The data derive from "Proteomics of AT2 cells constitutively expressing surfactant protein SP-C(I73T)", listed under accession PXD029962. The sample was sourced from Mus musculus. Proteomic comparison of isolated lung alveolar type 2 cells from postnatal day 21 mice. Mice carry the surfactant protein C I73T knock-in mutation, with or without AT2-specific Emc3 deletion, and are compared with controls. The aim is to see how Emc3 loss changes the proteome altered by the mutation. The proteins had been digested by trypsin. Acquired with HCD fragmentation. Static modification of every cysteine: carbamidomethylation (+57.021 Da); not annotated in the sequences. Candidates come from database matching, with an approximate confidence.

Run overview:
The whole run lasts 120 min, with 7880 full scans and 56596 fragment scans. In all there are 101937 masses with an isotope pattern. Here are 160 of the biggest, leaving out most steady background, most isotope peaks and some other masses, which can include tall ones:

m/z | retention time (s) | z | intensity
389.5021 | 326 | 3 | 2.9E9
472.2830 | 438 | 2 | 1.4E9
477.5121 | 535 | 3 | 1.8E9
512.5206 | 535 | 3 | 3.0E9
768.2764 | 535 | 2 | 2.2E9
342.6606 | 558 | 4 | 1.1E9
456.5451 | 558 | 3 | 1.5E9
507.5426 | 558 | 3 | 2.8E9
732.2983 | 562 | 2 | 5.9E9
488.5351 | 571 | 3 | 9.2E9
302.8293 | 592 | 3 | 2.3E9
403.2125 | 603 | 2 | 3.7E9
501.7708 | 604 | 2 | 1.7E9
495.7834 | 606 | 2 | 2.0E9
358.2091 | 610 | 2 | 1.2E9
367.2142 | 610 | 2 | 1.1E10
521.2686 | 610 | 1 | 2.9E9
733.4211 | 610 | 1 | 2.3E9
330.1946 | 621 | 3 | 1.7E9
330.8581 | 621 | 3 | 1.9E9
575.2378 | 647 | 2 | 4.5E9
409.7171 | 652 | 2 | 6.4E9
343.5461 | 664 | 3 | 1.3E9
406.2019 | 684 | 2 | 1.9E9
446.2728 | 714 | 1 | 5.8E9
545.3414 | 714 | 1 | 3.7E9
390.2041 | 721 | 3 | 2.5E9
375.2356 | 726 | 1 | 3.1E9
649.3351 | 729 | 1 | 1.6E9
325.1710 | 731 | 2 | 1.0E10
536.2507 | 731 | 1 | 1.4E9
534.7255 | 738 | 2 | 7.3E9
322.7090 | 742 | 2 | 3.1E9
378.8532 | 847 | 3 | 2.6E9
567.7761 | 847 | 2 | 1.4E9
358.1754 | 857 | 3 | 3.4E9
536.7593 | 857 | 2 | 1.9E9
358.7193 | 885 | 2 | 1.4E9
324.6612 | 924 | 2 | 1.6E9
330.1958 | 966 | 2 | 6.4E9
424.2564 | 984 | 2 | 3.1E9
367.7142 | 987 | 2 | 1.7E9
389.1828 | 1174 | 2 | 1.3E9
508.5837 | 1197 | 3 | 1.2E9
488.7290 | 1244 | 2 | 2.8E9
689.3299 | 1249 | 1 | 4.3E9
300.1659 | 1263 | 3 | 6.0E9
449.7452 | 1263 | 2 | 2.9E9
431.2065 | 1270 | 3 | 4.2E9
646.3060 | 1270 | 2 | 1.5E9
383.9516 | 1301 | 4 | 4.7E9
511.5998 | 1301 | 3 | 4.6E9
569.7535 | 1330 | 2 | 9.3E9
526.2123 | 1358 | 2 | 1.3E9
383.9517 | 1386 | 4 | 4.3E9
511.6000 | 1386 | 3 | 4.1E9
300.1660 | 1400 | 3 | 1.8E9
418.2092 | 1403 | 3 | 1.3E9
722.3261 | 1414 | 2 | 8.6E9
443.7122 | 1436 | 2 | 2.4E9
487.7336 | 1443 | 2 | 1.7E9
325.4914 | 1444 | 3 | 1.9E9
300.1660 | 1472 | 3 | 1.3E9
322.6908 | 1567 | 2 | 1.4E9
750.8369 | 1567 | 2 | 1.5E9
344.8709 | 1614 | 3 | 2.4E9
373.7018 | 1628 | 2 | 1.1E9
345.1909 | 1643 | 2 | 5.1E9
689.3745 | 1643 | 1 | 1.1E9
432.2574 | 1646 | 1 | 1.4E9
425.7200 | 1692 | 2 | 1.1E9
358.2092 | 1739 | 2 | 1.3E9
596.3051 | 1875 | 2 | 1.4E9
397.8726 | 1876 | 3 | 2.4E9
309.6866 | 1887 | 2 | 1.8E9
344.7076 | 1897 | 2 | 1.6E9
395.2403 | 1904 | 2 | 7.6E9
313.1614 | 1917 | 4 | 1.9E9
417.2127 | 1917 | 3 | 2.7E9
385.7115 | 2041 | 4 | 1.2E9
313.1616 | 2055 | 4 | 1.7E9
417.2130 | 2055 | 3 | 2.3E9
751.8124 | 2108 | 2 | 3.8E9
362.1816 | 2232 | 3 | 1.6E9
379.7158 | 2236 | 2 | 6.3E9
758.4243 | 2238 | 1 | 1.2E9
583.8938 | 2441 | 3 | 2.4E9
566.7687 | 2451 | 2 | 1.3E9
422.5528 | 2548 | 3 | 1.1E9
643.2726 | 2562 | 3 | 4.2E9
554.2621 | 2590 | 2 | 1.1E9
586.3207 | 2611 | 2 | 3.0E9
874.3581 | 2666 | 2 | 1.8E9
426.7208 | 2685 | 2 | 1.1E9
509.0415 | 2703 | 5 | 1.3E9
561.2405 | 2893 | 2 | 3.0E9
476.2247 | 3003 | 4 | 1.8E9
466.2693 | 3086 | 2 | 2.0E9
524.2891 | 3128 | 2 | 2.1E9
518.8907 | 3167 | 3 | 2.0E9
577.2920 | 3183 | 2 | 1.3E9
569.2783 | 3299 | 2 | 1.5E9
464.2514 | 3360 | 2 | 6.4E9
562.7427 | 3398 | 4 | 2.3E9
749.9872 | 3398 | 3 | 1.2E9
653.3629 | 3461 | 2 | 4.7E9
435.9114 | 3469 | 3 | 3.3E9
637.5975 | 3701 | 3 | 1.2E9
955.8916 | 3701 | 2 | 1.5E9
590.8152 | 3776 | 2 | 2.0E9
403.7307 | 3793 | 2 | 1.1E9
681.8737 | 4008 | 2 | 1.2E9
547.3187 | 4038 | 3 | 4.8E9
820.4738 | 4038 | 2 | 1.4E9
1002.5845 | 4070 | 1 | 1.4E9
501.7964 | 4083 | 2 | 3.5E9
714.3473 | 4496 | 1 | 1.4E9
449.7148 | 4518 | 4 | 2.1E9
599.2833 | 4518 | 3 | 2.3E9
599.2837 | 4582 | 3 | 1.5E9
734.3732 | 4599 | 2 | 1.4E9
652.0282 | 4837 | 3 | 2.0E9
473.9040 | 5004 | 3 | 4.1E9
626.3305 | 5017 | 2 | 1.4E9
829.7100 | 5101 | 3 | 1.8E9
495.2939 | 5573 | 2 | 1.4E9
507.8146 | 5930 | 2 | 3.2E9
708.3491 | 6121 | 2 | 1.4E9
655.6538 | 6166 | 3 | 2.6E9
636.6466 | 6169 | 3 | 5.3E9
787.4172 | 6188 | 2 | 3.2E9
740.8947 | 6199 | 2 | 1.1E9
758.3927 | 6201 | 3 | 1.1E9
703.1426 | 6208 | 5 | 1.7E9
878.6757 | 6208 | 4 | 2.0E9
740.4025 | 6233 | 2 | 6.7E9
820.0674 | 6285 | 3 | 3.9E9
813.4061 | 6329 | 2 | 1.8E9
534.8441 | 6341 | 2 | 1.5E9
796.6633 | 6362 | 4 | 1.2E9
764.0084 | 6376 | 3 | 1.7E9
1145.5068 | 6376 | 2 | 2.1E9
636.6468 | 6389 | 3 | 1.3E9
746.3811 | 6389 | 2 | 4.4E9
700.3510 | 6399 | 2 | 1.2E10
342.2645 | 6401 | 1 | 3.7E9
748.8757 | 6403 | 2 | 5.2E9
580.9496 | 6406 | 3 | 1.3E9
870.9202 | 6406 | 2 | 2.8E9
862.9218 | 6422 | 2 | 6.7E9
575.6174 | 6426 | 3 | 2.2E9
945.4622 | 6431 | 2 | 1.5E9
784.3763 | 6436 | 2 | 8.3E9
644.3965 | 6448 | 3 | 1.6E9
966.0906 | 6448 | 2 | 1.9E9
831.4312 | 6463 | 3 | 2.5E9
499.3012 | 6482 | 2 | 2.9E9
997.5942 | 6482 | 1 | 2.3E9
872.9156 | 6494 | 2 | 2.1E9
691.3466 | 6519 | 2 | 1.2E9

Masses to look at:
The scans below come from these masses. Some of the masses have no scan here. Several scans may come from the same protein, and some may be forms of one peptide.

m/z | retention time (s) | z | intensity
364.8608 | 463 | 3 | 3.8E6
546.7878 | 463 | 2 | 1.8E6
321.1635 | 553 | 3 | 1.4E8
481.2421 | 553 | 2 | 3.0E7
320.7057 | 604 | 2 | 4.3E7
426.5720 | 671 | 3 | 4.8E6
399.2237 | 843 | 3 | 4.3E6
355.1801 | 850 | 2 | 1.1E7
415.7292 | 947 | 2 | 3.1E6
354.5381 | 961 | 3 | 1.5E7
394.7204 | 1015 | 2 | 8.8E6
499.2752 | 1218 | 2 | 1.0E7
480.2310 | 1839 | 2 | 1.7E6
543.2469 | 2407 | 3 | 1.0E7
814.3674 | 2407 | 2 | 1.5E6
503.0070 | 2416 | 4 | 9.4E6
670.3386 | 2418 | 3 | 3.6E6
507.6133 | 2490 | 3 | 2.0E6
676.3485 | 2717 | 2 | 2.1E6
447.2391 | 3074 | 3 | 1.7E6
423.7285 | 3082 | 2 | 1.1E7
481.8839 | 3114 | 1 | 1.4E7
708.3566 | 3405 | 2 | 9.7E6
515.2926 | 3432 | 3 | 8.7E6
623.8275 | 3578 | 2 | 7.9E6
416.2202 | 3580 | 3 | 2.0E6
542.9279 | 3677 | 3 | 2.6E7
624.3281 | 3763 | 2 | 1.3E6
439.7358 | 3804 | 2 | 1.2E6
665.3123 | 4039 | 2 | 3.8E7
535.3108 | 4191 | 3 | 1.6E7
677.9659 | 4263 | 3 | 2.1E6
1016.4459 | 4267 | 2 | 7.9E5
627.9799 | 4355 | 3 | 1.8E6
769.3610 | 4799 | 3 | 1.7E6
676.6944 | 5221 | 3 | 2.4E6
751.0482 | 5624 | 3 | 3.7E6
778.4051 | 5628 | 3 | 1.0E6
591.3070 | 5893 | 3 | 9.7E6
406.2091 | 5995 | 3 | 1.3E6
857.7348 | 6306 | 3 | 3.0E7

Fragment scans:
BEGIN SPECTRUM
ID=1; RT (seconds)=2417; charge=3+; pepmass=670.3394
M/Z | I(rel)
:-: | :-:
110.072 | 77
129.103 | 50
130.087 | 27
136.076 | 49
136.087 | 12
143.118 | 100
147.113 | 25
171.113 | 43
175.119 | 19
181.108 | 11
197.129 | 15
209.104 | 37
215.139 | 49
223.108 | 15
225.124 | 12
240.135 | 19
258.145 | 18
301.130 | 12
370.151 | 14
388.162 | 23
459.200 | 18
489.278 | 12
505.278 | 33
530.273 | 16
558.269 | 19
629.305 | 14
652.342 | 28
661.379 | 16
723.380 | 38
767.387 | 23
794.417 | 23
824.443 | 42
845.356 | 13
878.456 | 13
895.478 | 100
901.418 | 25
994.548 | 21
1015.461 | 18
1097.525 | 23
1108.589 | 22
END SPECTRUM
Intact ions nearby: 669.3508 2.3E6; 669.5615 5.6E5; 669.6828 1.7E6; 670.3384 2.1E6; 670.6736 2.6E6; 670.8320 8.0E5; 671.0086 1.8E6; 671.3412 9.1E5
Fragment ions: 147.11 -> y1; 505.28 -> y5; 661.38 -> y6; 824.44 -> y7; 895.48 -> y8; 994.55 -> y9; 1108.59 -> y10; 171.11 -> b2; 258.15 -> b3; 558.27 -> b5; 629.31 -> b6; 901.42 -> b9; 1015.46 -> b10; 129.10 -> y1-H2O; 130.09 -> y1-NH3; 878.46 -> y8-NH3; 240.14 -> b3-H2O; 143.12 -> a2; 530.27 -> a5; 181.11 -> internal HA-CO; 209.10 -> internal HA; 301.13 -> internal YH; 370.15 -> internal SYH-H2O; 388.16 -> internal SYH; 459.20 -> internal SYHA; 110.07 -> immonium H; 136.08 -> immonium Y
Best hit: AVSYHASGQNVAYRPGGFK
Chance of being right: 99%

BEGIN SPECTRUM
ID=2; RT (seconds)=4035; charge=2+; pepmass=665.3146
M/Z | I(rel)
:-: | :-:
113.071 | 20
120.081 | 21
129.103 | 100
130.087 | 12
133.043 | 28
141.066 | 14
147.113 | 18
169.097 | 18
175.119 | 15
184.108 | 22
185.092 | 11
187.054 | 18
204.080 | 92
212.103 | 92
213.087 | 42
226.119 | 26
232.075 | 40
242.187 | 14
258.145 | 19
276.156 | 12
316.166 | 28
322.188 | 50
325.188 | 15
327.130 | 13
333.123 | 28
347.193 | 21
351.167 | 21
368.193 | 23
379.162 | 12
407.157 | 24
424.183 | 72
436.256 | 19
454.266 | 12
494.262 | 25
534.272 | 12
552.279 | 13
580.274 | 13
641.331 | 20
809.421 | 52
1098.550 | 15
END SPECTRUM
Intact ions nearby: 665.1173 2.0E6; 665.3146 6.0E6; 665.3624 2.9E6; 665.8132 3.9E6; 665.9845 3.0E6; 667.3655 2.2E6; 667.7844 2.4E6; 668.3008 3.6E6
Fragment ions: 147.11 -> y1; 276.16 -> y2; 347.19 -> y3; 494.26 -> y4; 641.33 -> y5; 809.42 -> y7; 1098.55 -> y10; 232.08 -> b2; 333.12 -> b3; 129.10 -> y1-H2O; 130.09 -> y1-NH3; 258.15 -> y2-H2O; 133.04 -> a1; 204.08 -> a2; 316.17 -> internal PAF; 534.27 -> internal PAFFA; 120.08 -> immonium F
Best hit: CATSTPAFFAEK
Chance of being right: 99%

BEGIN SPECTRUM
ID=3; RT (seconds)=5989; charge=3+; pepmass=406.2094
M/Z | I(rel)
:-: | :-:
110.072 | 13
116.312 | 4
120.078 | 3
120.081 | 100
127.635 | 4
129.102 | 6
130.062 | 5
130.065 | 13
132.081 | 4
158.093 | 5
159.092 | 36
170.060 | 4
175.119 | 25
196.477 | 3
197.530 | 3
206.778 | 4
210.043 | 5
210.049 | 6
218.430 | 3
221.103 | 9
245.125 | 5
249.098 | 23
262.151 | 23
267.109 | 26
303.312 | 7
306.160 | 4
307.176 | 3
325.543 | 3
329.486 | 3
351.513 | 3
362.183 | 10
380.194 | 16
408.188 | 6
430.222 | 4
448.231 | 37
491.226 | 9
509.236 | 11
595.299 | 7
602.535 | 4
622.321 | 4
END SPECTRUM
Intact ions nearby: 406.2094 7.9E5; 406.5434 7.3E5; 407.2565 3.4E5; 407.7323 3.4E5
Fragment ions: 175.12 -> y1; 262.15 -> y2; 448.23 -> y3; 595.30 -> y4; 267.11 -> b2; 380.19 -> b3; 509.24 -> b4; 622.32 -> b5; 158.09 -> y1-NH3; 245.13 -> y2-NH3; 430.22 -> y3-H2O; 249.10 -> b2-H2O; 362.18 -> b3-H2O; 491.23 -> b4-H2O; 110.07 -> immonium H; 120.08 -> immonium F; 159.09 -> immonium W
Best hit: EHLELFWSR
Chance of being right: 99%

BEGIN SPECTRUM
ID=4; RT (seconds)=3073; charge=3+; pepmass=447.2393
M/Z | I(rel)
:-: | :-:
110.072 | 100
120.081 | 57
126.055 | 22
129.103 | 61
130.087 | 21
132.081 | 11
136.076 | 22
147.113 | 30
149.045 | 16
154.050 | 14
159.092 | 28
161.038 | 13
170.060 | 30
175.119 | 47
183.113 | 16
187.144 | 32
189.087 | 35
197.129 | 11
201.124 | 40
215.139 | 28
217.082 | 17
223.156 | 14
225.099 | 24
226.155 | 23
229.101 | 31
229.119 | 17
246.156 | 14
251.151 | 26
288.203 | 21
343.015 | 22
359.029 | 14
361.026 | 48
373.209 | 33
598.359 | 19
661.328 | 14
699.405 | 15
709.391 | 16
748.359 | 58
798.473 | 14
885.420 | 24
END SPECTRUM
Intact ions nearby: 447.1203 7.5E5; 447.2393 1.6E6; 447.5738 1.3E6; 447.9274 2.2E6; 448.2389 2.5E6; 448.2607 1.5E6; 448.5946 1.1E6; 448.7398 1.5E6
Fragment ions: 175.12 -> y1; 246.16 -> y2; 661.33 -> y6; 748.36 -> y7; 885.42 -> y8; 229.12 -> b2; 201.12 -> a2; 110.07 -> immonium H
Best hit: LDLLHSEQSAAR
Chance of being right: 99%
Probable second peptide in the scan: SEITLVTPKPEK [z=3] - 147.11 -> y1; 217.08 -> b2; 373.21 -> y3; 598.36 -> y5; 699.41 -> y6; 798.47 -> y7

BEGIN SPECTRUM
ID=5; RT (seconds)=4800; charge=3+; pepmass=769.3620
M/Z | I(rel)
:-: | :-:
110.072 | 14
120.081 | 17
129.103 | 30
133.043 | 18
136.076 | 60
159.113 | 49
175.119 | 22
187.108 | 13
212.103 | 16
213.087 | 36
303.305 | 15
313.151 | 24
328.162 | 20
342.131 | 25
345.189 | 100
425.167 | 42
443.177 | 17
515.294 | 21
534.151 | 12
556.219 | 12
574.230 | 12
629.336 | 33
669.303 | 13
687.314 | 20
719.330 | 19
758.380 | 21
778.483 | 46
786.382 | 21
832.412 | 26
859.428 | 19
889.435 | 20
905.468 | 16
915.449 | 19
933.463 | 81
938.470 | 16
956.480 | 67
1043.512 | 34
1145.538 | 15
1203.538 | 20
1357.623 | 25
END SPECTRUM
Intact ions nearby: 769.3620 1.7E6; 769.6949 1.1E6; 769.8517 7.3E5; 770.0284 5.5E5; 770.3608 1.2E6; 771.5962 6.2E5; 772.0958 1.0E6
Fragment ions: 175.12 -> y1; 345.19 -> y3; 515.29 -> y5; 629.34 -> y6; 758.38 -> y7; 859.43 -> y8; 956.48 -> y9; 1043.51 -> y10; 1203.54 -> y11; 187.11 -> b2; 328.16 -> y3-NH3; 938.47 -> y9-H2O; 159.11 -> a2; 313.15 -> internal PNT; 574.23 -> internal PNTCT; 687.31 -> internal PNTCTL; 133.04 -> immonium C(cam)
Best hit: SVPNTCTLVMCSPTENGLP[Oxidation]GR
Chance of being right: 75%

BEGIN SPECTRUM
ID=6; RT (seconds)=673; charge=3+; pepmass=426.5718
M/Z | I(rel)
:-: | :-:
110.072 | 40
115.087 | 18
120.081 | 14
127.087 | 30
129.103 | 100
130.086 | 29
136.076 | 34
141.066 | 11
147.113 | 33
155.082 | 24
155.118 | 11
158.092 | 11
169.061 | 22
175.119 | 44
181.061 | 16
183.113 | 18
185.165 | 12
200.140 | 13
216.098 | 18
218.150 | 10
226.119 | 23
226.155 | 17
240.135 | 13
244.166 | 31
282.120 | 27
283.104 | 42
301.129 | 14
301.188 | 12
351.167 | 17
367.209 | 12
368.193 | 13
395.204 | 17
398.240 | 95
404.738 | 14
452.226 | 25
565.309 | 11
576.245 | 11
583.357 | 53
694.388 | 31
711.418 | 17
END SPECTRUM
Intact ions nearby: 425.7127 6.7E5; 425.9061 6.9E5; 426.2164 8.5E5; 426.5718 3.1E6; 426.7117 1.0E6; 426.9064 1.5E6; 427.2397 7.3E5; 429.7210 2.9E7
Fragment ions: 147.11 -> y1; 244.17 -> y2; 301.19 -> y3; 398.24 -> y4; 583.36 -> y6; 711.42 -> y7; 404.74 -> y8^2; 129.10 -> y1-H2O; 130.09 -> y1-NH3; 226.16 -> y2-H2O; 694.39 -> y7-NH3; 169.06 -> b2-NH3; 282.12 -> b3-H2O; 283.10 -> b3-NH3; 395.20 -> b4-H2O; 452.23 -> b5-H2O; 158.09 -> a2; 127.09 -> internal GP-CO; 155.08 -> internal GP; 226.12 -> internal PQ; 565.31 -> internal PQGKPG
Best hit: QGNIGPQGKPGPK
Chance of being right: 99%

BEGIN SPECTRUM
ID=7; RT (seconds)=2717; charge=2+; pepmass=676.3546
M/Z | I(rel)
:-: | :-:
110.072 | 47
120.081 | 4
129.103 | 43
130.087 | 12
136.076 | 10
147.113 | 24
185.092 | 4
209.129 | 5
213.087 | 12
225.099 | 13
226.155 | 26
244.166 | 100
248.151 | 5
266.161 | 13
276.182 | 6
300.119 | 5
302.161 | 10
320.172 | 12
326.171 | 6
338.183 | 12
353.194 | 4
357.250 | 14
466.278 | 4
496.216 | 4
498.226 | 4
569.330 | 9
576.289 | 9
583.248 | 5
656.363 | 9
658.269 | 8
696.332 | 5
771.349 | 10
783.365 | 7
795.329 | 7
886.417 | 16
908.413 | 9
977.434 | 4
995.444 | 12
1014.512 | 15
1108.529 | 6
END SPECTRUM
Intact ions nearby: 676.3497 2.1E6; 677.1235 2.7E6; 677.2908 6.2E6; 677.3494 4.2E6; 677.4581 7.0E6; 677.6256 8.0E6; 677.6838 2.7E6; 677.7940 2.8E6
Fragment ions: 147.11 -> y1; 244.17 -> y2; 357.25 -> y3; 576.29 -> y10^2; 995.44 -> b9; 1108.53 -> b10; 129.10 -> y1-H2O; 130.09 -> y1-NH3; 226.16 -> y2-H2O; 656.36 -> y6-CH4SO; 977.43 -> b9-H2O; 326.17 -> internal DLP; 120.08 -> immonium F
Best hit: TVFNLGTM[Oxidation]DLPK
Chance of being right: 90%

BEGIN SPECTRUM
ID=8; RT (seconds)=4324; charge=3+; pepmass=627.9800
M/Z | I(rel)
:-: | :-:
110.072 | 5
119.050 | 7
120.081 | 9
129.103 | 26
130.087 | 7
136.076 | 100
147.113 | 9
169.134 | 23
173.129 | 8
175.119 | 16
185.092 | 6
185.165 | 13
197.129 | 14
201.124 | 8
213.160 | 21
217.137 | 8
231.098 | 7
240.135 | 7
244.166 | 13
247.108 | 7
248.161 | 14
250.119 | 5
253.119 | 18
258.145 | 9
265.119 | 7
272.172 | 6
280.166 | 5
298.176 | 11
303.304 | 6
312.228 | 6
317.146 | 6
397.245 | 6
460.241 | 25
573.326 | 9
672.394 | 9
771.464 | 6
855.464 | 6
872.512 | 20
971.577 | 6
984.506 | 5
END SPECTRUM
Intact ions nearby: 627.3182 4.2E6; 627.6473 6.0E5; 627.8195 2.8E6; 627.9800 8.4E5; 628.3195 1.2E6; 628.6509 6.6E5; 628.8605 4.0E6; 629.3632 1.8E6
Fragment ions: -
Best hit: no confident match

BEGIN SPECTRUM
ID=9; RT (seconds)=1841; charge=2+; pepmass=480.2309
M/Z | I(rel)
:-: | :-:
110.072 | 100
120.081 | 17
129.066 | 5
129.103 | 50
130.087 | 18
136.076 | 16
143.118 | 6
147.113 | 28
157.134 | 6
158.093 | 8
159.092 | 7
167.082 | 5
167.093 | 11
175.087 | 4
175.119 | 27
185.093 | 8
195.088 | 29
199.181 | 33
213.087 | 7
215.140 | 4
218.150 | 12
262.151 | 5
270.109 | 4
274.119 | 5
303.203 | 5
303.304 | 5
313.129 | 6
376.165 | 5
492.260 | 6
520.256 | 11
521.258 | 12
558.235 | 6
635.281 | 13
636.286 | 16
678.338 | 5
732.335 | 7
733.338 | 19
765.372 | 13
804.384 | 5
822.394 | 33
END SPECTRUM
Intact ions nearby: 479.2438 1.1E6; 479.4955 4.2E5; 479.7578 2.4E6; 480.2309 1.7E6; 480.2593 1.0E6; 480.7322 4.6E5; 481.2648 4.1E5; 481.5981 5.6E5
Fragment ions: 175.12 -> y1; 262.15 -> y2; 492.26 -> y4; 678.34 -> y5; 765.37 -> y6; 822.39 -> y7; 195.09 -> b2; 158.09 -> y1-NH3; 376.17 -> y3-NH3; 804.38 -> y7-H2O; 167.09 -> a2; 274.12 -> internal SW; 110.07 -> immonium H; 159.09 -> immonium W
Best hit: HGSWVMSR
Chance of being right: 99%

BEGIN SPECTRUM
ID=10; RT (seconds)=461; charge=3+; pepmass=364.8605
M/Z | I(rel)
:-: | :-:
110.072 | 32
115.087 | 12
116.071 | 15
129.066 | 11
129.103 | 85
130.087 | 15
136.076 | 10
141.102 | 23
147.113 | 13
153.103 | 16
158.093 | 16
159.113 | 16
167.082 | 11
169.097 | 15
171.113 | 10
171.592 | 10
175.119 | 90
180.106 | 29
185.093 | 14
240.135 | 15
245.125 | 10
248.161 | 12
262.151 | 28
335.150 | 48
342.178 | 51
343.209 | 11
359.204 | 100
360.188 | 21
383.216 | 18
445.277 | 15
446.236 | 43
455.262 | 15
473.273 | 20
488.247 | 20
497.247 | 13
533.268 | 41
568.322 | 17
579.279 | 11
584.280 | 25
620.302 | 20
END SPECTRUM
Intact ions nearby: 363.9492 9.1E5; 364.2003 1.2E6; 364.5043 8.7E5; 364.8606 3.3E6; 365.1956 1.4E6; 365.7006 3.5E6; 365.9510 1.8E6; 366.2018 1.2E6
Fragment ions: 175.12 -> y1; 262.15 -> y2; 359.20 -> y3; 180.11 -> y3^2; 446.24 -> y4; 533.27 -> y5; 620.30 -> y6; 360.19 -> b4; 473.27 -> b5; 158.09 -> y1-NH3; 245.13 -> y2-NH3; 342.18 -> b4-H2O; 171.59 -> b4-H2O^2; 455.26 -> b5-H2O; 445.28 -> a5; 167.08 -> internal SP-H2O; 185.09 -> internal SP
Best hit: KSGSISSSPSR
Chance of being right: 99%

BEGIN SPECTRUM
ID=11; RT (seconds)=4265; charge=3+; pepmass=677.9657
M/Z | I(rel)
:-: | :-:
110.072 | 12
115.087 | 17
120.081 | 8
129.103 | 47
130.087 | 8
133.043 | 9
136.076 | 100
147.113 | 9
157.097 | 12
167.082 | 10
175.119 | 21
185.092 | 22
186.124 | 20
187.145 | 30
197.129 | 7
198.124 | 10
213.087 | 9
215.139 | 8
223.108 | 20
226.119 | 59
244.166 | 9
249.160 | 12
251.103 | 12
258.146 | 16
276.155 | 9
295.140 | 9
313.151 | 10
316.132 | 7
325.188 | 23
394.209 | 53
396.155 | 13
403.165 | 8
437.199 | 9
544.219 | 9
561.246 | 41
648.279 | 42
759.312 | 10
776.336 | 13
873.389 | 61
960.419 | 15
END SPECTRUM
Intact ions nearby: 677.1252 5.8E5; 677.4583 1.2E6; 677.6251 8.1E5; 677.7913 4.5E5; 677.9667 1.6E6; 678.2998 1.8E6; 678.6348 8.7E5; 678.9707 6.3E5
Fragment ions: 175.12 -> y1; 561.25 -> y4; 648.28 -> y5; 776.34 -> y6; 873.39 -> y7; 437.20 -> y7^2; 960.42 -> y8; 251.10 -> b2; 544.22 -> y4-NH3; 316.13 -> y5-NH3^2; 759.31 -> y6-NH3; 396.16 -> b3-H2O; 223.11 -> a2; 157.10 -> internal PS-CO; 167.08 -> internal PS-H2O; 185.09 -> internal PS; 187.15 -> internal LT-CO; 197.13 -> internal LT-H2O; 198.12 -> internal PQ-CO; 215.14 -> internal LT; 226.12 -> internal PQ; 295.14 -> internal SPQ-H2O; 313.15 -> internal SPQ; 403.17 -> internal PSMS; 133.04 -> immonium C(cam); 136.08 -> immonium Y
Best hit: YSYLTEPSMSPQSPCER
Chance of being right: 90%

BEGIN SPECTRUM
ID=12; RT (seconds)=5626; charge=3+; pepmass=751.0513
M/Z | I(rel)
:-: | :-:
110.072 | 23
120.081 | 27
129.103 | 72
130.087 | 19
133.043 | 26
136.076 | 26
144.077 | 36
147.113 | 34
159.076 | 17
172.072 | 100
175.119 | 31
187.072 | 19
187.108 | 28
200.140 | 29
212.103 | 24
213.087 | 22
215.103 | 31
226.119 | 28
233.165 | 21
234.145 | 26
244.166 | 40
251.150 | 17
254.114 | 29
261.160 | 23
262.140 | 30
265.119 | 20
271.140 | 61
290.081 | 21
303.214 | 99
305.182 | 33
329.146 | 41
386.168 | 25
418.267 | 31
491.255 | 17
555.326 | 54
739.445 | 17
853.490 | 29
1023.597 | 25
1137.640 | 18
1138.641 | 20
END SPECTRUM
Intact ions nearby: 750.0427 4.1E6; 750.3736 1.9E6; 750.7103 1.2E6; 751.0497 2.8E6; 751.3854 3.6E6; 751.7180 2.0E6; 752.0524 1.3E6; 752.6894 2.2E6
Fragment ions: 147.11 -> y1; 234.15 -> y2; 305.18 -> y3; 418.27 -> y4; 555.33 -> y5; 739.45 -> y7; 853.49 -> y8; 1023.60 -> y10; 1137.64 -> y11; 172.07 -> b2; 271.14 -> b3; 386.17 -> b4; 129.10 -> y1-H2O; 130.09 -> y1-NH3; 254.11 -> b3-NH3; 144.08 -> a2; 159.08 -> internal AS; 187.11 -> internal VD-CO; 215.10 -> internal VD; 251.15 -> internal LH; 329.15 -> internal DVN; 110.07 -> immonium H; 133.04 -> immonium C(cam); 1138.64 -> y11 13C
Best hit: NGVDVNICNQNGLNALHLASK
Chance of being right: 99%

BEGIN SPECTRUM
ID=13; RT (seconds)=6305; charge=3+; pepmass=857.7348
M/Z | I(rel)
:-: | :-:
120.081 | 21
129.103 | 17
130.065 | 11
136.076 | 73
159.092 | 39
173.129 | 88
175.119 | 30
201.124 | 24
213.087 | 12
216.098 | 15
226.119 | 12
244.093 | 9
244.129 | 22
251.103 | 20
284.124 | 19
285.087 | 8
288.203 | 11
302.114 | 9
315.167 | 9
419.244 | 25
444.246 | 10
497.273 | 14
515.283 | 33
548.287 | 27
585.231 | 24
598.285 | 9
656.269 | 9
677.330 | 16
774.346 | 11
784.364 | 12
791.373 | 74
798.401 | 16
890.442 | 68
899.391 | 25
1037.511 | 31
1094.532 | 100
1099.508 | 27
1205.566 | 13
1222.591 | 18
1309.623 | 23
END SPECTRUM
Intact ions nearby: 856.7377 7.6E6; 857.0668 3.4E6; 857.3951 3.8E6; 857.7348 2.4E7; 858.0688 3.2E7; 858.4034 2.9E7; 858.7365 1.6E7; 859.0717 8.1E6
Fragment ions: 175.12 -> y1; 288.20 -> y2; 419.24 -> y3; 548.29 -> y4; 677.33 -> y5; 791.37 -> y6; 890.44 -> y7; 1037.51 -> y8; 1094.53 -> y9; 1222.59 -> y10; 1309.62 -> y11; 201.12 -> b2; 444.25 -> b4; 515.28 -> b5; 798.40 -> b8; 1099.51 -> b10; 774.35 -> y6-NH3; 1205.57 -> y10-NH3; 497.27 -> b5-H2O; 173.13 -> a2; 213.09 -> internal PD; 216.10 -> internal SQ; 244.09 -> internal NE; 244.13 -> internal DK; 251.10 -> internal YS; 284.12 -> internal APD; 302.11 -> internal WD; 315.17 -> internal DKA; 585.23 -> internal PDAWD; 120.08 -> immonium F; 136.08 -> immonium Y; 159.09 -> immonium W
Best hit: TVDKAPDAWDYSQGFVNEEMIR
Chance of being right: 99%

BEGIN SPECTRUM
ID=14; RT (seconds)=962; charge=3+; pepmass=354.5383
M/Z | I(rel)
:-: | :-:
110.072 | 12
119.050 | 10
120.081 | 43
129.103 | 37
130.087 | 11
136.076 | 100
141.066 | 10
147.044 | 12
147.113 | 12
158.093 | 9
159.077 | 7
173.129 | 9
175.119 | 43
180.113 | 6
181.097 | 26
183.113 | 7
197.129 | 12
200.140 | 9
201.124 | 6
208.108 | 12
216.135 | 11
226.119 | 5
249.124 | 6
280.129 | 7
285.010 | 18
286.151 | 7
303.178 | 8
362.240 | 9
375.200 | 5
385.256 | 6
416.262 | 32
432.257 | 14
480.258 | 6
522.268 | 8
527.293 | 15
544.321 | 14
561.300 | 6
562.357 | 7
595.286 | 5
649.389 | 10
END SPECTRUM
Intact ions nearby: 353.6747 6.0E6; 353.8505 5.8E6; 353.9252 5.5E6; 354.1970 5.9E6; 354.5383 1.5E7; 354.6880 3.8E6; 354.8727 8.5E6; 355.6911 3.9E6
Fragment ions: 147.11 -> y1; 362.24 -> y3; 562.36 -> y5; 649.39 -> y6; 129.10 -> y1-H2O; 130.09 -> y1-NH3; 158.09 -> a2
Best hit: ANNLSSLSKK
Chance of being right: 90%

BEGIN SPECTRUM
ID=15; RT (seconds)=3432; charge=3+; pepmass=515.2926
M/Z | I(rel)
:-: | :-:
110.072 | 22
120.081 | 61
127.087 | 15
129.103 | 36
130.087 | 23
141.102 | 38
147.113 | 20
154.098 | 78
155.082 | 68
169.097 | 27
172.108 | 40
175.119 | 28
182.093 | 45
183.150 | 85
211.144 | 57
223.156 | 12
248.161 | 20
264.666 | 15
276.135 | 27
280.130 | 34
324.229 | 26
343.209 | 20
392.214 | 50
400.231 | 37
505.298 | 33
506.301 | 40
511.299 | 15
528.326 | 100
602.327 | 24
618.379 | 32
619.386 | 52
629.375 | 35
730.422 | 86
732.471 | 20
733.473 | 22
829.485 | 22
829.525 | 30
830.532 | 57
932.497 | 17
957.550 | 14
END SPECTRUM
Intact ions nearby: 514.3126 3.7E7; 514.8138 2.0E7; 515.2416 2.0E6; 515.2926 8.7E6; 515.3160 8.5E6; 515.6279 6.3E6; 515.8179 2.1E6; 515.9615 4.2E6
Fragment ions: 147.11 -> y1; 528.33 -> y4; 264.67 -> y4^2; 629.38 -> y5; 730.42 -> y6; 829.49 -> y7; 957.55 -> y8; 169.10 -> b2; 129.10 -> y1-H2O; 130.09 -> y1-NH3; 511.30 -> y4-NH3; 141.10 -> a2; 120.08 -> immonium F
Best hit: APLGTFQVTTPQRK
Chance of being right: 99%

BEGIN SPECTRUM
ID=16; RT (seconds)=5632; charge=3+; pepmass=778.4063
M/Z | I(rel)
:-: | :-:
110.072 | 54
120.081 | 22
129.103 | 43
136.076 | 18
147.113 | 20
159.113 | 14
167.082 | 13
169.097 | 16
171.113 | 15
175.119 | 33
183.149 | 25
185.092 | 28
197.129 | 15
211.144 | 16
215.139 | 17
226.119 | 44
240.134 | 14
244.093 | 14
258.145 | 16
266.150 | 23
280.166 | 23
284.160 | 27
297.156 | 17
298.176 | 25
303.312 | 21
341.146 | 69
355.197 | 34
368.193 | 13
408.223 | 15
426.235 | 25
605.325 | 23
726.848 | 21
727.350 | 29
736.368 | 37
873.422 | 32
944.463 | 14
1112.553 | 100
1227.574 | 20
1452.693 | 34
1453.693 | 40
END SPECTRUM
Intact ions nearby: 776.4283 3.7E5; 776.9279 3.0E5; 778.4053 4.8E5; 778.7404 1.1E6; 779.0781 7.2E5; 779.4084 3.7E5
Fragment ions: 175.12 -> y1; 605.33 -> y5; 736.37 -> y6; 873.42 -> y7; 944.46 -> y8; 1112.55 -> y10; 1227.57 -> y11; 1452.69 -> y13; 726.85 -> y13^2; 211.14 -> b2; 298.18 -> b3; 280.17 -> b3-H2O; 183.15 -> a2; 167.08 -> internal PS-H2O; 169.10 -> internal PA; 171.11 -> internal VA; 185.09 -> internal PS; 197.13 -> internal VP; 215.14 -> internal IT; 226.12 -> internal PQ; 240.13 -> internal PAA; 244.09 -> internal QD; 258.15 -> internal SVA; 266.15 -> internal PSV-H2O; 284.16 -> internal PSV; 341.15 -> internal PQD; 355.20 -> internal PSVA; 426.24 -> internal PSVAA; 110.07 -> immonium H; 727.35 -> y13^2 13C; 1453.69 -> y13 13C
Best hit: LPSVAAVGSVPQDPAAHMSITER
Chance of being right: 90%

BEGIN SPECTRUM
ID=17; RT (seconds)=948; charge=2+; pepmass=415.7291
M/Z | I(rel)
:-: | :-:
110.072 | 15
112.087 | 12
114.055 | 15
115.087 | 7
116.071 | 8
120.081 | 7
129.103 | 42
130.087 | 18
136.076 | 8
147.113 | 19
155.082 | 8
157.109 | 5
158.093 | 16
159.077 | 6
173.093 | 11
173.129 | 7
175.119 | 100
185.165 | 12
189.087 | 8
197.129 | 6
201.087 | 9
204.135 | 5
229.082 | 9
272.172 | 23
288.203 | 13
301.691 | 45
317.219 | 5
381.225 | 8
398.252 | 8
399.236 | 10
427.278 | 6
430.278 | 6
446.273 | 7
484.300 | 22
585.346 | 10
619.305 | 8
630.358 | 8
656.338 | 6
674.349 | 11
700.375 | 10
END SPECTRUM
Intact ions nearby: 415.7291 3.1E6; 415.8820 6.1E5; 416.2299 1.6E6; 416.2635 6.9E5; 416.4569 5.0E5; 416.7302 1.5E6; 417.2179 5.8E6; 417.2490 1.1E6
Fragment ions: 175.12 -> y1; 301.69 -> y5^2; 114.06 -> b1; 229.08 -> b2; 656.34 -> b6; 157.11 -> y1-H2O; 158.09 -> y1-NH3; 427.28 -> y3-NH3; 484.30 -> y4-NH3; 585.35 -> y5-NH3; 700.38 -> y6-NH3; 201.09 -> a2; 159.08 -> internal TG; 112.09 -> immonium R-NH3
Best hit: [Acetyl]-ADTGLRR
Chance of being right: 25%

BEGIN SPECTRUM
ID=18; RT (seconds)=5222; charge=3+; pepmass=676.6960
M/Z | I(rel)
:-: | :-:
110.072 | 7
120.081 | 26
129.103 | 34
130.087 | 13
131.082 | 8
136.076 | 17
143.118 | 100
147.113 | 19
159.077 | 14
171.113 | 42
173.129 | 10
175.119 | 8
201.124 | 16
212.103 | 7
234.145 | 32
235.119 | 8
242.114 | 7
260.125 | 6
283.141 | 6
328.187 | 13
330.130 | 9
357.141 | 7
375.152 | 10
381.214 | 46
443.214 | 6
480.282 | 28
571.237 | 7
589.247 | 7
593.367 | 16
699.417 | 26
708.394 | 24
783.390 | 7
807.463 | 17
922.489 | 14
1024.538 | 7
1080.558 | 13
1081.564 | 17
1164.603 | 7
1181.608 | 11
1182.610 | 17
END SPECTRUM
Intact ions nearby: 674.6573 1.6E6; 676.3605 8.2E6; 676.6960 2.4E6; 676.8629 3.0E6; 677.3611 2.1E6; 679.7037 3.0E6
Fragment ions: 175.12 -> y1; 699.42 -> y6; 212.10 -> b3-H2O; 136.08 -> immonium Y
Best hit: AASLNYLNQPNAAPLQVSR with an M+1 precursor
Chance of being right: 40%
Runners-up: AASLNYLNQPN[Deamidated]AAPLQVSR - 5%
The extra dalton could be deamidation or an isotope peak.

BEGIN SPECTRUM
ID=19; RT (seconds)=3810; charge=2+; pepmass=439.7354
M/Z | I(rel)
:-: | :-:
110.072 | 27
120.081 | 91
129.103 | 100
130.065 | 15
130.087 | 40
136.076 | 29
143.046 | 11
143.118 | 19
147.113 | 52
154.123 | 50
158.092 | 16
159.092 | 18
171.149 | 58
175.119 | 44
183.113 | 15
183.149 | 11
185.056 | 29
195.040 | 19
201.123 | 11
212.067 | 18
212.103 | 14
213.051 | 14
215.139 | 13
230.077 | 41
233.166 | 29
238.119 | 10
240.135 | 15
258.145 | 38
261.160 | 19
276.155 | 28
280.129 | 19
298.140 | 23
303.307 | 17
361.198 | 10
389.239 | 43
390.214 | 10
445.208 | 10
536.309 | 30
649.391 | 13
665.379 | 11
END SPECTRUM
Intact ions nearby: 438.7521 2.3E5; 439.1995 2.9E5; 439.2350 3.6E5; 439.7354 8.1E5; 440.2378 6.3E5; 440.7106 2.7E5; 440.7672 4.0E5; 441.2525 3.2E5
Fragment ions: 147.11 -> y1; 276.16 -> y2; 389.24 -> y3; 536.31 -> y4; 649.39 -> y5; 230.08 -> b2; 129.10 -> y1-H2O; 130.09 -> y1-NH3; 258.15 -> y2-H2O; 212.07 -> b2-H2O; 213.05 -> b2-NH3; 120.08 -> immonium F
Best hit: DNLFLEK
Chance of being right: 99%

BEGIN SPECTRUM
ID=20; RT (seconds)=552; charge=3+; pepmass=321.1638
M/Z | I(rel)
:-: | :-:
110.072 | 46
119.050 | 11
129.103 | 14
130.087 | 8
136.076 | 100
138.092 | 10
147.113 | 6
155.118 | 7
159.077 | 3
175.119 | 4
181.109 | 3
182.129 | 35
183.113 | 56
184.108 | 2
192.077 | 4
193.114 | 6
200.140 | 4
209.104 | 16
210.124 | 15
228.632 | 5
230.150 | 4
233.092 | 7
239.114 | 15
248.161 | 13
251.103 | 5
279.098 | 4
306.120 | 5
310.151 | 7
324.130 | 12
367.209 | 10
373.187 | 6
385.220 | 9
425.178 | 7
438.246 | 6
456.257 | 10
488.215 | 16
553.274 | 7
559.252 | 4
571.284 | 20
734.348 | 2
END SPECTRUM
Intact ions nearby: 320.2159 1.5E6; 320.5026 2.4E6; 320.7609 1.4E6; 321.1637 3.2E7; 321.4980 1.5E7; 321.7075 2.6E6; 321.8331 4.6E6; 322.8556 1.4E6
Fragment ions: 147.11 -> y1; 248.16 -> y2; 385.22 -> y3; 193.11 -> y3^2; 456.26 -> y4; 228.63 -> y4^2; 571.28 -> y5; 734.35 -> y6; 129.10 -> y1-H2O; 130.09 -> y1-NH3; 230.15 -> y2-H2O; 367.21 -> y3-H2O; 184.11 -> y3-H2O^2; 438.25 -> y4-H2O; 553.27 -> y5-H2O; 210.12 -> b2-H2O; 373.19 -> b3-H2O; 488.22 -> b4-H2O; 559.25 -> b5-H2O; 200.14 -> a2; 181.11 -> internal AH-CO; 209.10 -> internal AH; 239.11 -> internal HT; 251.10 -> internal YD-CO; 279.10 -> internal YD; 310.15 -> internal AHT; 324.13 -> internal DAH; 425.18 -> internal DAHT; 110.07 -> immonium H; 136.08 -> immonium Y
Best hit: QVYDAHTK
Chance of being right: 99%

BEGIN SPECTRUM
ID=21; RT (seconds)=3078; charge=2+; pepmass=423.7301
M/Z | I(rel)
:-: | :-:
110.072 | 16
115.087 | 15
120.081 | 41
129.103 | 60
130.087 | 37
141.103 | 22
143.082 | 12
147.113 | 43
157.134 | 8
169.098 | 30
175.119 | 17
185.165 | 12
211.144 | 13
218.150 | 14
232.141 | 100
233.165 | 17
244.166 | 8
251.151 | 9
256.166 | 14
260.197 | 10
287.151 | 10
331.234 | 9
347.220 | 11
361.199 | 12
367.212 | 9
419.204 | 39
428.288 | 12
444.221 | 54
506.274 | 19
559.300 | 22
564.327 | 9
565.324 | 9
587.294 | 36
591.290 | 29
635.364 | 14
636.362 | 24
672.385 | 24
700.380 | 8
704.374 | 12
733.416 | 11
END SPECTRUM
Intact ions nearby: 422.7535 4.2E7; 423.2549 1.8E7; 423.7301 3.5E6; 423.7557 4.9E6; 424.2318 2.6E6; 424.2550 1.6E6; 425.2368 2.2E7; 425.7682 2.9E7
Fragment ions: 175.12 -> y1; 232.14 -> y2; 444.22 -> y4; 591.29 -> y5; 704.37 -> y6; 143.08 -> b2; 256.17 -> b3; 115.09 -> a2; 120.08 -> immonium F
Best hit: AALFPDGR
Chance of being right: 99%

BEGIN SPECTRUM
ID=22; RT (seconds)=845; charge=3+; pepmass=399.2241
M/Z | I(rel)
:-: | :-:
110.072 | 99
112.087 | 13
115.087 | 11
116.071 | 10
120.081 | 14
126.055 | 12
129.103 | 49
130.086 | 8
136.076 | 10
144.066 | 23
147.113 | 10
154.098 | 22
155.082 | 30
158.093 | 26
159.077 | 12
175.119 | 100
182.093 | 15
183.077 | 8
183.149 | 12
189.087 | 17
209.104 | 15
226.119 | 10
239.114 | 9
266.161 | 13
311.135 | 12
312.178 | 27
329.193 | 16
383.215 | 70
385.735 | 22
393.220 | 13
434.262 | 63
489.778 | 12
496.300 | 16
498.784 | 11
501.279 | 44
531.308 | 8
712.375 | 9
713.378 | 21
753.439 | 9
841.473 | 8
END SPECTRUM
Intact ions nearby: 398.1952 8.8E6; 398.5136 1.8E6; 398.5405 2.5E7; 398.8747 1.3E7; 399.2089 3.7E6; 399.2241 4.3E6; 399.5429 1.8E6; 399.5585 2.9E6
Fragment ions: 175.12 -> y1; 501.28 -> y4; 329.19 -> y5^2; 385.74 -> y6^2; 434.26 -> y7^2; 498.78 -> y8^2; 158.09 -> y1-NH3; 753.44 -> y6-NH3; 489.78 -> y8-H2O^2; 182.09 -> b2-H2O; 183.08 -> b2-NH3; 311.14 -> b3-H2O; 393.22 -> parent-H2O^3; 112.09 -> immonium R-NH3
Best hit: QAEPLRPQTR
Chance of being right: 99%

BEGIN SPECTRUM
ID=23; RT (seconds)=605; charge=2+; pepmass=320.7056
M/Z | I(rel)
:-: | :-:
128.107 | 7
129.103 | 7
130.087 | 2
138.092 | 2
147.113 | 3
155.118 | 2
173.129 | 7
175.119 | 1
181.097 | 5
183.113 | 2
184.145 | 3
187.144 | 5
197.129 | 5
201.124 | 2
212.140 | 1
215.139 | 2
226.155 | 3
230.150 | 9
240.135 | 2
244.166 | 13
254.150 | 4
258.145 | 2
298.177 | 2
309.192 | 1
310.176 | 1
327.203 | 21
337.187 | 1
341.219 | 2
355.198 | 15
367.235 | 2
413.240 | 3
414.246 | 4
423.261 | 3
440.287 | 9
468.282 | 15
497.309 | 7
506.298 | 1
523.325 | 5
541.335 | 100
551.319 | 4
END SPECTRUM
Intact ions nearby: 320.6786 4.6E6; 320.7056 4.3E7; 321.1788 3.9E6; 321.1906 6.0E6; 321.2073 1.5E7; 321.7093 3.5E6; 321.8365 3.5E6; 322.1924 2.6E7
Fragment ions: -
Best hit: not identified

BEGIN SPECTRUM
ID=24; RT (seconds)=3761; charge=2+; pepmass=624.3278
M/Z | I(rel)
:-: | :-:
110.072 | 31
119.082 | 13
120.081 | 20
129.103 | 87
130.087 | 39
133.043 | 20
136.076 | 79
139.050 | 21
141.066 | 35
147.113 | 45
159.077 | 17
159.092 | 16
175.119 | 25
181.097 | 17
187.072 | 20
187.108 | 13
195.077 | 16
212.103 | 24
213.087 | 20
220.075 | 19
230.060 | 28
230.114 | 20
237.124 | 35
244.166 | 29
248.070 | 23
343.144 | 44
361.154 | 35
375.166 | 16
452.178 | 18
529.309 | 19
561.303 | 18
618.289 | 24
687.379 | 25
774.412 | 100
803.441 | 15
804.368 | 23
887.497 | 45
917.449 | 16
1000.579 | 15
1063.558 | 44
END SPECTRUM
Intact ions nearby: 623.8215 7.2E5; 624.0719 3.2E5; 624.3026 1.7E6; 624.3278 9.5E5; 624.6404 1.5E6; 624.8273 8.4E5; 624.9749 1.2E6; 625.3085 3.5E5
Fragment ions: 175.12 -> y1; 529.31 -> y5; 687.38 -> y7; 774.41 -> y8; 887.50 -> y9; 1000.58 -> y10; 248.07 -> b2; 361.15 -> b3; 230.06 -> b2-H2O; 343.14 -> b3-H2O; 133.04 -> a1; 220.08 -> a2
Best hit: CSLLSASPASVR
Chance of being right: 99%

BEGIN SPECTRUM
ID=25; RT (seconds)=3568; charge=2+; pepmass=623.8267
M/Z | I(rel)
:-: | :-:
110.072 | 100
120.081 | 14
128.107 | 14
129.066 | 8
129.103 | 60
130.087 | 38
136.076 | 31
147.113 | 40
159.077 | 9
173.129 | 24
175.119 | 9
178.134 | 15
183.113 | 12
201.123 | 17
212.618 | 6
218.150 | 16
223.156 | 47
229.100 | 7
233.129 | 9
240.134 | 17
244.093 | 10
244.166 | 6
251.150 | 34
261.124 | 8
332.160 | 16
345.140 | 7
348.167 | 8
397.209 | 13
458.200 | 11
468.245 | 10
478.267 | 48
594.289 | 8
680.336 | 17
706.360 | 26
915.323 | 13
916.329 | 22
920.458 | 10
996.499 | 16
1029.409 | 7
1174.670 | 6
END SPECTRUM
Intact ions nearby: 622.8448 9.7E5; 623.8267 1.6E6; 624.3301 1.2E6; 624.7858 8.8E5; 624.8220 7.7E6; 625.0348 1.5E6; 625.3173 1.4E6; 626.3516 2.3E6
Fragment ions: 147.11 -> y1; 397.21 -> y3; 468.25 -> y4; 996.50 -> y9; 251.15 -> b2; 680.34 -> b6; 129.10 -> y1-H2O; 130.09 -> y1-NH3; 348.17 -> b3-H2O; 332.16 -> b6-NH3^2; 223.16 -> a2; 159.08 -> internal AS; 173.13 -> internal LS-CO; 183.11 -> internal LS-H2O; 201.12 -> internal LS; 110.07 -> immonium H; 136.08 -> immonium Y
Best hit: HLDLSNVASYK
Chance of being right: 99%

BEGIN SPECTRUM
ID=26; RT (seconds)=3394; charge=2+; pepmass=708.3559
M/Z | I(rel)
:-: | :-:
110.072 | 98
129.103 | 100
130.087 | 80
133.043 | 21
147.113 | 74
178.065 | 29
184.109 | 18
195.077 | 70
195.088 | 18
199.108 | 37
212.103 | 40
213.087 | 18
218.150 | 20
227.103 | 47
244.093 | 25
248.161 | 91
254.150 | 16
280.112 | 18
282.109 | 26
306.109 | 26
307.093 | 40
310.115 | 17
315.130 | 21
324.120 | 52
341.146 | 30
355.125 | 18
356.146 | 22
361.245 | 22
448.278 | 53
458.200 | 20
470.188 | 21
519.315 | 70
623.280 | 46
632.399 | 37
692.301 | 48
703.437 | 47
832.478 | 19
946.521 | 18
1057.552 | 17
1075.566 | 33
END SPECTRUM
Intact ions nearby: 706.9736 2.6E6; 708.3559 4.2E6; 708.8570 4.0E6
Fragment ions: 147.11 -> y1; 248.16 -> y2; 361.25 -> y3; 448.28 -> y4; 519.32 -> y5; 632.40 -> y6; 703.44 -> y7; 832.48 -> y8; 946.52 -> y9; 1075.57 -> y10; 212.10 -> b2; 341.15 -> b3; 470.19 -> b4; 129.10 -> y1-H2O; 130.09 -> y1-NH3; 1057.55 -> y10-H2O; 195.08 -> b2-NH3; 324.12 -> b3-NH3; 184.11 -> a2; 199.11 -> internal PE-CO; 227.10 -> internal PE; 244.09 -> internal EN; 315.13 -> internal NEA; 356.15 -> internal PEE
Best hit: NPEENEAIASITK
Chance of being right: 99%

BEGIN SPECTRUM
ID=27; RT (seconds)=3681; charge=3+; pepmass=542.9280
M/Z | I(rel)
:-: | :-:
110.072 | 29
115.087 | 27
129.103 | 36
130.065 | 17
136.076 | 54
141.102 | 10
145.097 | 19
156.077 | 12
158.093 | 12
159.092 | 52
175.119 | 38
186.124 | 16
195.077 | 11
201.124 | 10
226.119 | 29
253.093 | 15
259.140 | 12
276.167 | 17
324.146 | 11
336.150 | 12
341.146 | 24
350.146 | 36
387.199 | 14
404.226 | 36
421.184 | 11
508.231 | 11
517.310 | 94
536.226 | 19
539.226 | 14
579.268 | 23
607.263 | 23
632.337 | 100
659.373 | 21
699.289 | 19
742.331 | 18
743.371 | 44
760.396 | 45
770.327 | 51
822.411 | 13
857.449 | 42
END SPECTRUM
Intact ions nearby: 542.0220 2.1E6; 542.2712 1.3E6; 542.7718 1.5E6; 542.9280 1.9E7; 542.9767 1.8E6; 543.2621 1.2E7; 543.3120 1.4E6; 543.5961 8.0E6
Fragment ions: 175.12 -> y1; 276.17 -> y2; 404.23 -> y3; 517.31 -> y4; 632.34 -> y5; 760.40 -> y6; 857.45 -> y7; 421.18 -> b4; 607.26 -> b5; 770.33 -> b6; 158.09 -> y1-NH3; 259.14 -> y2-NH3; 387.20 -> y3-NH3; 743.37 -> y6-NH3; 141.10 -> a2; 579.27 -> a5; 742.33 -> a6; 226.12 -> internal PQ; 253.09 -> internal DH; 324.15 -> internal HW; 341.15 -> internal PQD; 350.15 -> internal PDH; 536.23 -> internal PDHW; 699.29 -> internal PDHWY; 110.07 -> immonium H; 136.08 -> immonium Y; 159.09 -> immonium W
Best hit: APDHWYPQDLQTR
Chance of being right: 99%

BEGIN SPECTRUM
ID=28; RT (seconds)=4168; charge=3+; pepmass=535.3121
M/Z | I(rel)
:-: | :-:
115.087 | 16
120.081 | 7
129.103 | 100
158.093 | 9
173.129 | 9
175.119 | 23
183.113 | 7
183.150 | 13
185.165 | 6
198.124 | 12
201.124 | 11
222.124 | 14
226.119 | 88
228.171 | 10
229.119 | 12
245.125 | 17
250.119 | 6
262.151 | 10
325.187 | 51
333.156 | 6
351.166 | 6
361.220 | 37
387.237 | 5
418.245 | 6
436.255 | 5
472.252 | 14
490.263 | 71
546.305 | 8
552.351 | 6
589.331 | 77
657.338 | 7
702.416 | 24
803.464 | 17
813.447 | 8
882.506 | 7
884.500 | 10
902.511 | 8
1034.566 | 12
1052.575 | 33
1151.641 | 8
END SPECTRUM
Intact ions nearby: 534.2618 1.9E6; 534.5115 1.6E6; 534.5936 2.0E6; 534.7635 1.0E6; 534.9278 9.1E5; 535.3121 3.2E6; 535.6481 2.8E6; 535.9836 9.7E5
Fragment ions: -
Best hit: unassigned

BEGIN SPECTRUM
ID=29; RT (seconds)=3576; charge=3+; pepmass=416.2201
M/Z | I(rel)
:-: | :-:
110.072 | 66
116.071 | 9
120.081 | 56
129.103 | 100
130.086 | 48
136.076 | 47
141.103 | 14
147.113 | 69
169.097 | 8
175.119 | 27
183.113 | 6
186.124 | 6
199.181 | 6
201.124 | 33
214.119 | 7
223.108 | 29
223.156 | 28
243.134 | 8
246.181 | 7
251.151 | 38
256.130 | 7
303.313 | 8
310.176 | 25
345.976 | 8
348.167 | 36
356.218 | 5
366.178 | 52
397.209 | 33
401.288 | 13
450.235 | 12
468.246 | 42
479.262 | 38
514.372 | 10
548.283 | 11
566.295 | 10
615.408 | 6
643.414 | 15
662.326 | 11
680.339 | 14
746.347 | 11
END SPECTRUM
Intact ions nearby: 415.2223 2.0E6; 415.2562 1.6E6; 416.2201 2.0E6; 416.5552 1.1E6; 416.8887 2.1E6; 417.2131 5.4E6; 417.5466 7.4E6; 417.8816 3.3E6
The same neutral mass as scan 25, at another charge and at about the same time. Recurring here: scan 25's b2, b6, y1, y3 and y4.
Fragment ions: 147.11 -> y1; 310.18 -> y2; 397.21 -> y3; 468.25 -> y4; 251.15 -> b2; 366.18 -> b3; 479.26 -> b4; 566.30 -> b5; 680.34 -> b6; 129.10 -> y1-H2O; 130.09 -> y1-NH3; 450.24 -> y4-H2O; 348.17 -> b3-H2O; 548.28 -> b5-H2O; 662.33 -> b6-H2O; 223.16 -> a2; 183.11 -> internal LS-H2O; 186.12 -> internal NV-CO; 201.12 -> internal LS; 214.12 -> internal NV; 110.07 -> immonium H; 136.08 -> immonium Y
Best hit: HLDLSNVASYK
Chance of being right: 99%

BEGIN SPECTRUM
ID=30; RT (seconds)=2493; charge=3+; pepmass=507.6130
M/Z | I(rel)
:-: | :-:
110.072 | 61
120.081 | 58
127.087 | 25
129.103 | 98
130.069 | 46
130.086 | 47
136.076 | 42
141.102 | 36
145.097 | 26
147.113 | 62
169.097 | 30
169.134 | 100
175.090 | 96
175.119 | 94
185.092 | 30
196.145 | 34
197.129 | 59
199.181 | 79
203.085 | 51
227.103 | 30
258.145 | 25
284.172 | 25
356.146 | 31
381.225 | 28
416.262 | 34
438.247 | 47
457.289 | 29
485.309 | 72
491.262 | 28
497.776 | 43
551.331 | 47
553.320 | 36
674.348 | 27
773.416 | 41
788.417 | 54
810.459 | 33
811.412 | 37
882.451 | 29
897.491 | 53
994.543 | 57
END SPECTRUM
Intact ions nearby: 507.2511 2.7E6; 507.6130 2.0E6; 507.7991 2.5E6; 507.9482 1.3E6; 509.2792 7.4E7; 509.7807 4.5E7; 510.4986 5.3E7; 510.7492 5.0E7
Fragment ions: 175.12 -> y1; 416.26 -> y4; 553.32 -> y5; 810.46 -> y8; 897.49 -> y9; 994.54 -> y10; 497.78 -> y10^2; 258.15 -> internal SGL; 110.07 -> immonium H
Best hit: ASPVTAPSSGLHAAVR
Chance of being right: 90%

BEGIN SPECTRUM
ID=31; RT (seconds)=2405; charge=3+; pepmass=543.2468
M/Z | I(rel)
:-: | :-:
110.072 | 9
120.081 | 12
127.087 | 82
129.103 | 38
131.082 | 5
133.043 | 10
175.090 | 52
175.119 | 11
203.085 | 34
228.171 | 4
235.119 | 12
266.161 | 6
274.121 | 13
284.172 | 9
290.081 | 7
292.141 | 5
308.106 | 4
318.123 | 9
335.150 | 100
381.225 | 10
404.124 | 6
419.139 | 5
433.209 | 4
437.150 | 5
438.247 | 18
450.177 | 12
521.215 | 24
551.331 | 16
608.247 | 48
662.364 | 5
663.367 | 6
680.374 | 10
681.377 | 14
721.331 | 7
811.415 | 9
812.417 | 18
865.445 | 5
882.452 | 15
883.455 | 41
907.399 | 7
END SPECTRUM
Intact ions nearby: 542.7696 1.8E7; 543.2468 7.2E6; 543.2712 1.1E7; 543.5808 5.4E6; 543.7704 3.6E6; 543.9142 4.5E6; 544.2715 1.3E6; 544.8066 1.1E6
Fragment ions: 175.12 -> y1; 335.15 -> y2; 450.18 -> y3; 521.22 -> y4; 608.25 -> y5; 721.33 -> y6; 228.17 -> b2; 907.40 -> b7; 318.12 -> y2-NH3; 404.12 -> internal CEN; 419.14 -> internal EFC-H2O; 437.15 -> internal EFC; 120.08 -> immonium F; 133.04 -> immonium C(cam)
Best hit: VKEFCENLSADCR
Chance of being right: 99%

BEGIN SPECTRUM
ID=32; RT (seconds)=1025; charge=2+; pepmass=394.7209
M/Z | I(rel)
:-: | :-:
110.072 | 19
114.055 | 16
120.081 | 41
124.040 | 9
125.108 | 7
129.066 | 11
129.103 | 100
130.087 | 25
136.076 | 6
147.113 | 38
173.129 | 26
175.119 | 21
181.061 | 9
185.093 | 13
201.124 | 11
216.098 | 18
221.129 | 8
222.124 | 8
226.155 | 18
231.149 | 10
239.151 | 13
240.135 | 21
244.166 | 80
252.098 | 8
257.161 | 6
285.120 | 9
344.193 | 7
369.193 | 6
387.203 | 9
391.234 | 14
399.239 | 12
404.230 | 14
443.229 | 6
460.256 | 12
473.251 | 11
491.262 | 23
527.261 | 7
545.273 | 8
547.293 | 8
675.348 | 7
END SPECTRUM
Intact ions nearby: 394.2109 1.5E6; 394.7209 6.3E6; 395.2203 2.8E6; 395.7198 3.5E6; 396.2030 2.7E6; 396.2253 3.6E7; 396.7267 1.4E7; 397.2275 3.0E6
Fragment ions: 147.11 -> y1; 244.17 -> y2; 675.35 -> y6; 201.12 -> b2; 545.27 -> b5; 129.10 -> y1-H2O; 130.09 -> y1-NH3; 226.16 -> y2-H2O; 527.26 -> b5-H2O; 173.13 -> a2
Best hit: LSALCPK
Chance of being right: 65%

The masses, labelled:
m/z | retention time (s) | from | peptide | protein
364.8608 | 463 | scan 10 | KSGSISSSPSR | Lbr
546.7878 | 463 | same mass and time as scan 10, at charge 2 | KSGSISSSPSR | Lbr
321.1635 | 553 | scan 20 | QVYDAHTK | Cav1
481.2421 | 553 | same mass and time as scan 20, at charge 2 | QVYDAHTK | Cav1
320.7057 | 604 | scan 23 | no label | -
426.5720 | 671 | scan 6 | QGNIGPQGKPGPK | Sftpd
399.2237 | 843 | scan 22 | QAEPLRPQTR | Ank3
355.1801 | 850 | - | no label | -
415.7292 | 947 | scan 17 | [Acetyl]-ADTGLRR (only a guess) | Nolc1, if the peptide is right
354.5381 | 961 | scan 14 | ANNLSSLSKK | Sec22b
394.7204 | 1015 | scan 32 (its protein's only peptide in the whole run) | LSALCPK (uncertain) | Morc3, if the peptide is right (rests on one peptide)
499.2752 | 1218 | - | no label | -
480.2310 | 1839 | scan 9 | HGSWVMSR | Fmo2
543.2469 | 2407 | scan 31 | VKEFCENLSADCR | Ppp2r1a
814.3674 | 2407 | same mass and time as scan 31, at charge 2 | VKEFCENLSADCR | Ppp2r1a
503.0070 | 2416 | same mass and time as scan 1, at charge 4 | AVSYHASGQNVAYRPGGFK | Cldn18
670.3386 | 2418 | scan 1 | AVSYHASGQNVAYRPGGFK | Cldn18
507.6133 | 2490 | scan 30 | ASPVTAPSSGLHAAVR | Nhsl3
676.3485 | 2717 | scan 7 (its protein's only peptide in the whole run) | TVFNLGTM[Oxidation]DLPK | Fam135a (rests on one peptide)
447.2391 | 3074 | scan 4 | LDLLHSEQSAAR | Golga4
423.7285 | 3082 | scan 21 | AALFPDGR | Sftpd
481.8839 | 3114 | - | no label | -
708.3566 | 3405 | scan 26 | NPEENEAIASITK | Sftpa1
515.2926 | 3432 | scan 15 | APLGTFQVTTPQRK | Lbr
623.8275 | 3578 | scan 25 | HLDLSNVASYK | Pacsin2
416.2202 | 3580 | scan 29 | HLDLSNVASYK | Pacsin2
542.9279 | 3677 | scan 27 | APDHWYPQDLQTR | Gstt3
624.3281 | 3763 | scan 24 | CSLLSASPASVR | Nhsl3
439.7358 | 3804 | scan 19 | DNLFLEK | Nfkb1
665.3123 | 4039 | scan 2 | CATSTPAFFAEK | Anxa1
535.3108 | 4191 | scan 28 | no label | -
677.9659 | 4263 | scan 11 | YSYLTEPSMSPQSPCER | Ank3
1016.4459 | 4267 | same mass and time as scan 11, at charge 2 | YSYLTEPSMSPQSPCER | Ank3
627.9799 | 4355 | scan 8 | no label | -
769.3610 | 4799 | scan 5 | SVPNTCTLVMCSPTENGLP[Oxidation]GR (uncertain) | Sftpd, if the peptide is right
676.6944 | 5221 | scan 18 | AASLNYLNQPNAAPLQVSR with an M+1 precursor (only a guess) | Klc4, if the peptide is right
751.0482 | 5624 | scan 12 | NGVDVNICNQNGLNALHLASK | Ank3
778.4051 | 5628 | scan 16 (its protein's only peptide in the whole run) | LPSVAAVGSVPQDPAAHMSITER | Lrba (rests on one peptide)
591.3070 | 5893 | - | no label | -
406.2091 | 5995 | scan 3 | EHLELFWSR | Cltc
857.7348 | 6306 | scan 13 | TVDKAPDAWDYSQGFVNEEMIR | Cyb5r3

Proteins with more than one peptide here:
- Scans 6 and 21: 2 peptides of Pulmonary surfactant-associated protein D (Sftpd, P50404). These scans cover residues 125-137 and 250-257 of its 374 residues. Scan 5 may belong here too.
- Scans 10 and 15: 2 peptides of Delta(14)-sterol reductase LBR (Lbr, Q3U9G9). These scans cover residues 64-74 and 203-216 of its 626 residues.
- Scans 11, 12 and 22: 3 peptides of Ankyrin-3 (Ank3, G5E8K5). These scans cover residues 46-66, 1461-1477 and 1708-1717 of its 1961 residues.
- Scans 24 and 30: 2 peptides of NHS-like protein 3 (Nhsl3, A2A7S8). These scans cover residues 319-330 and 841-856 of its 1013 residues.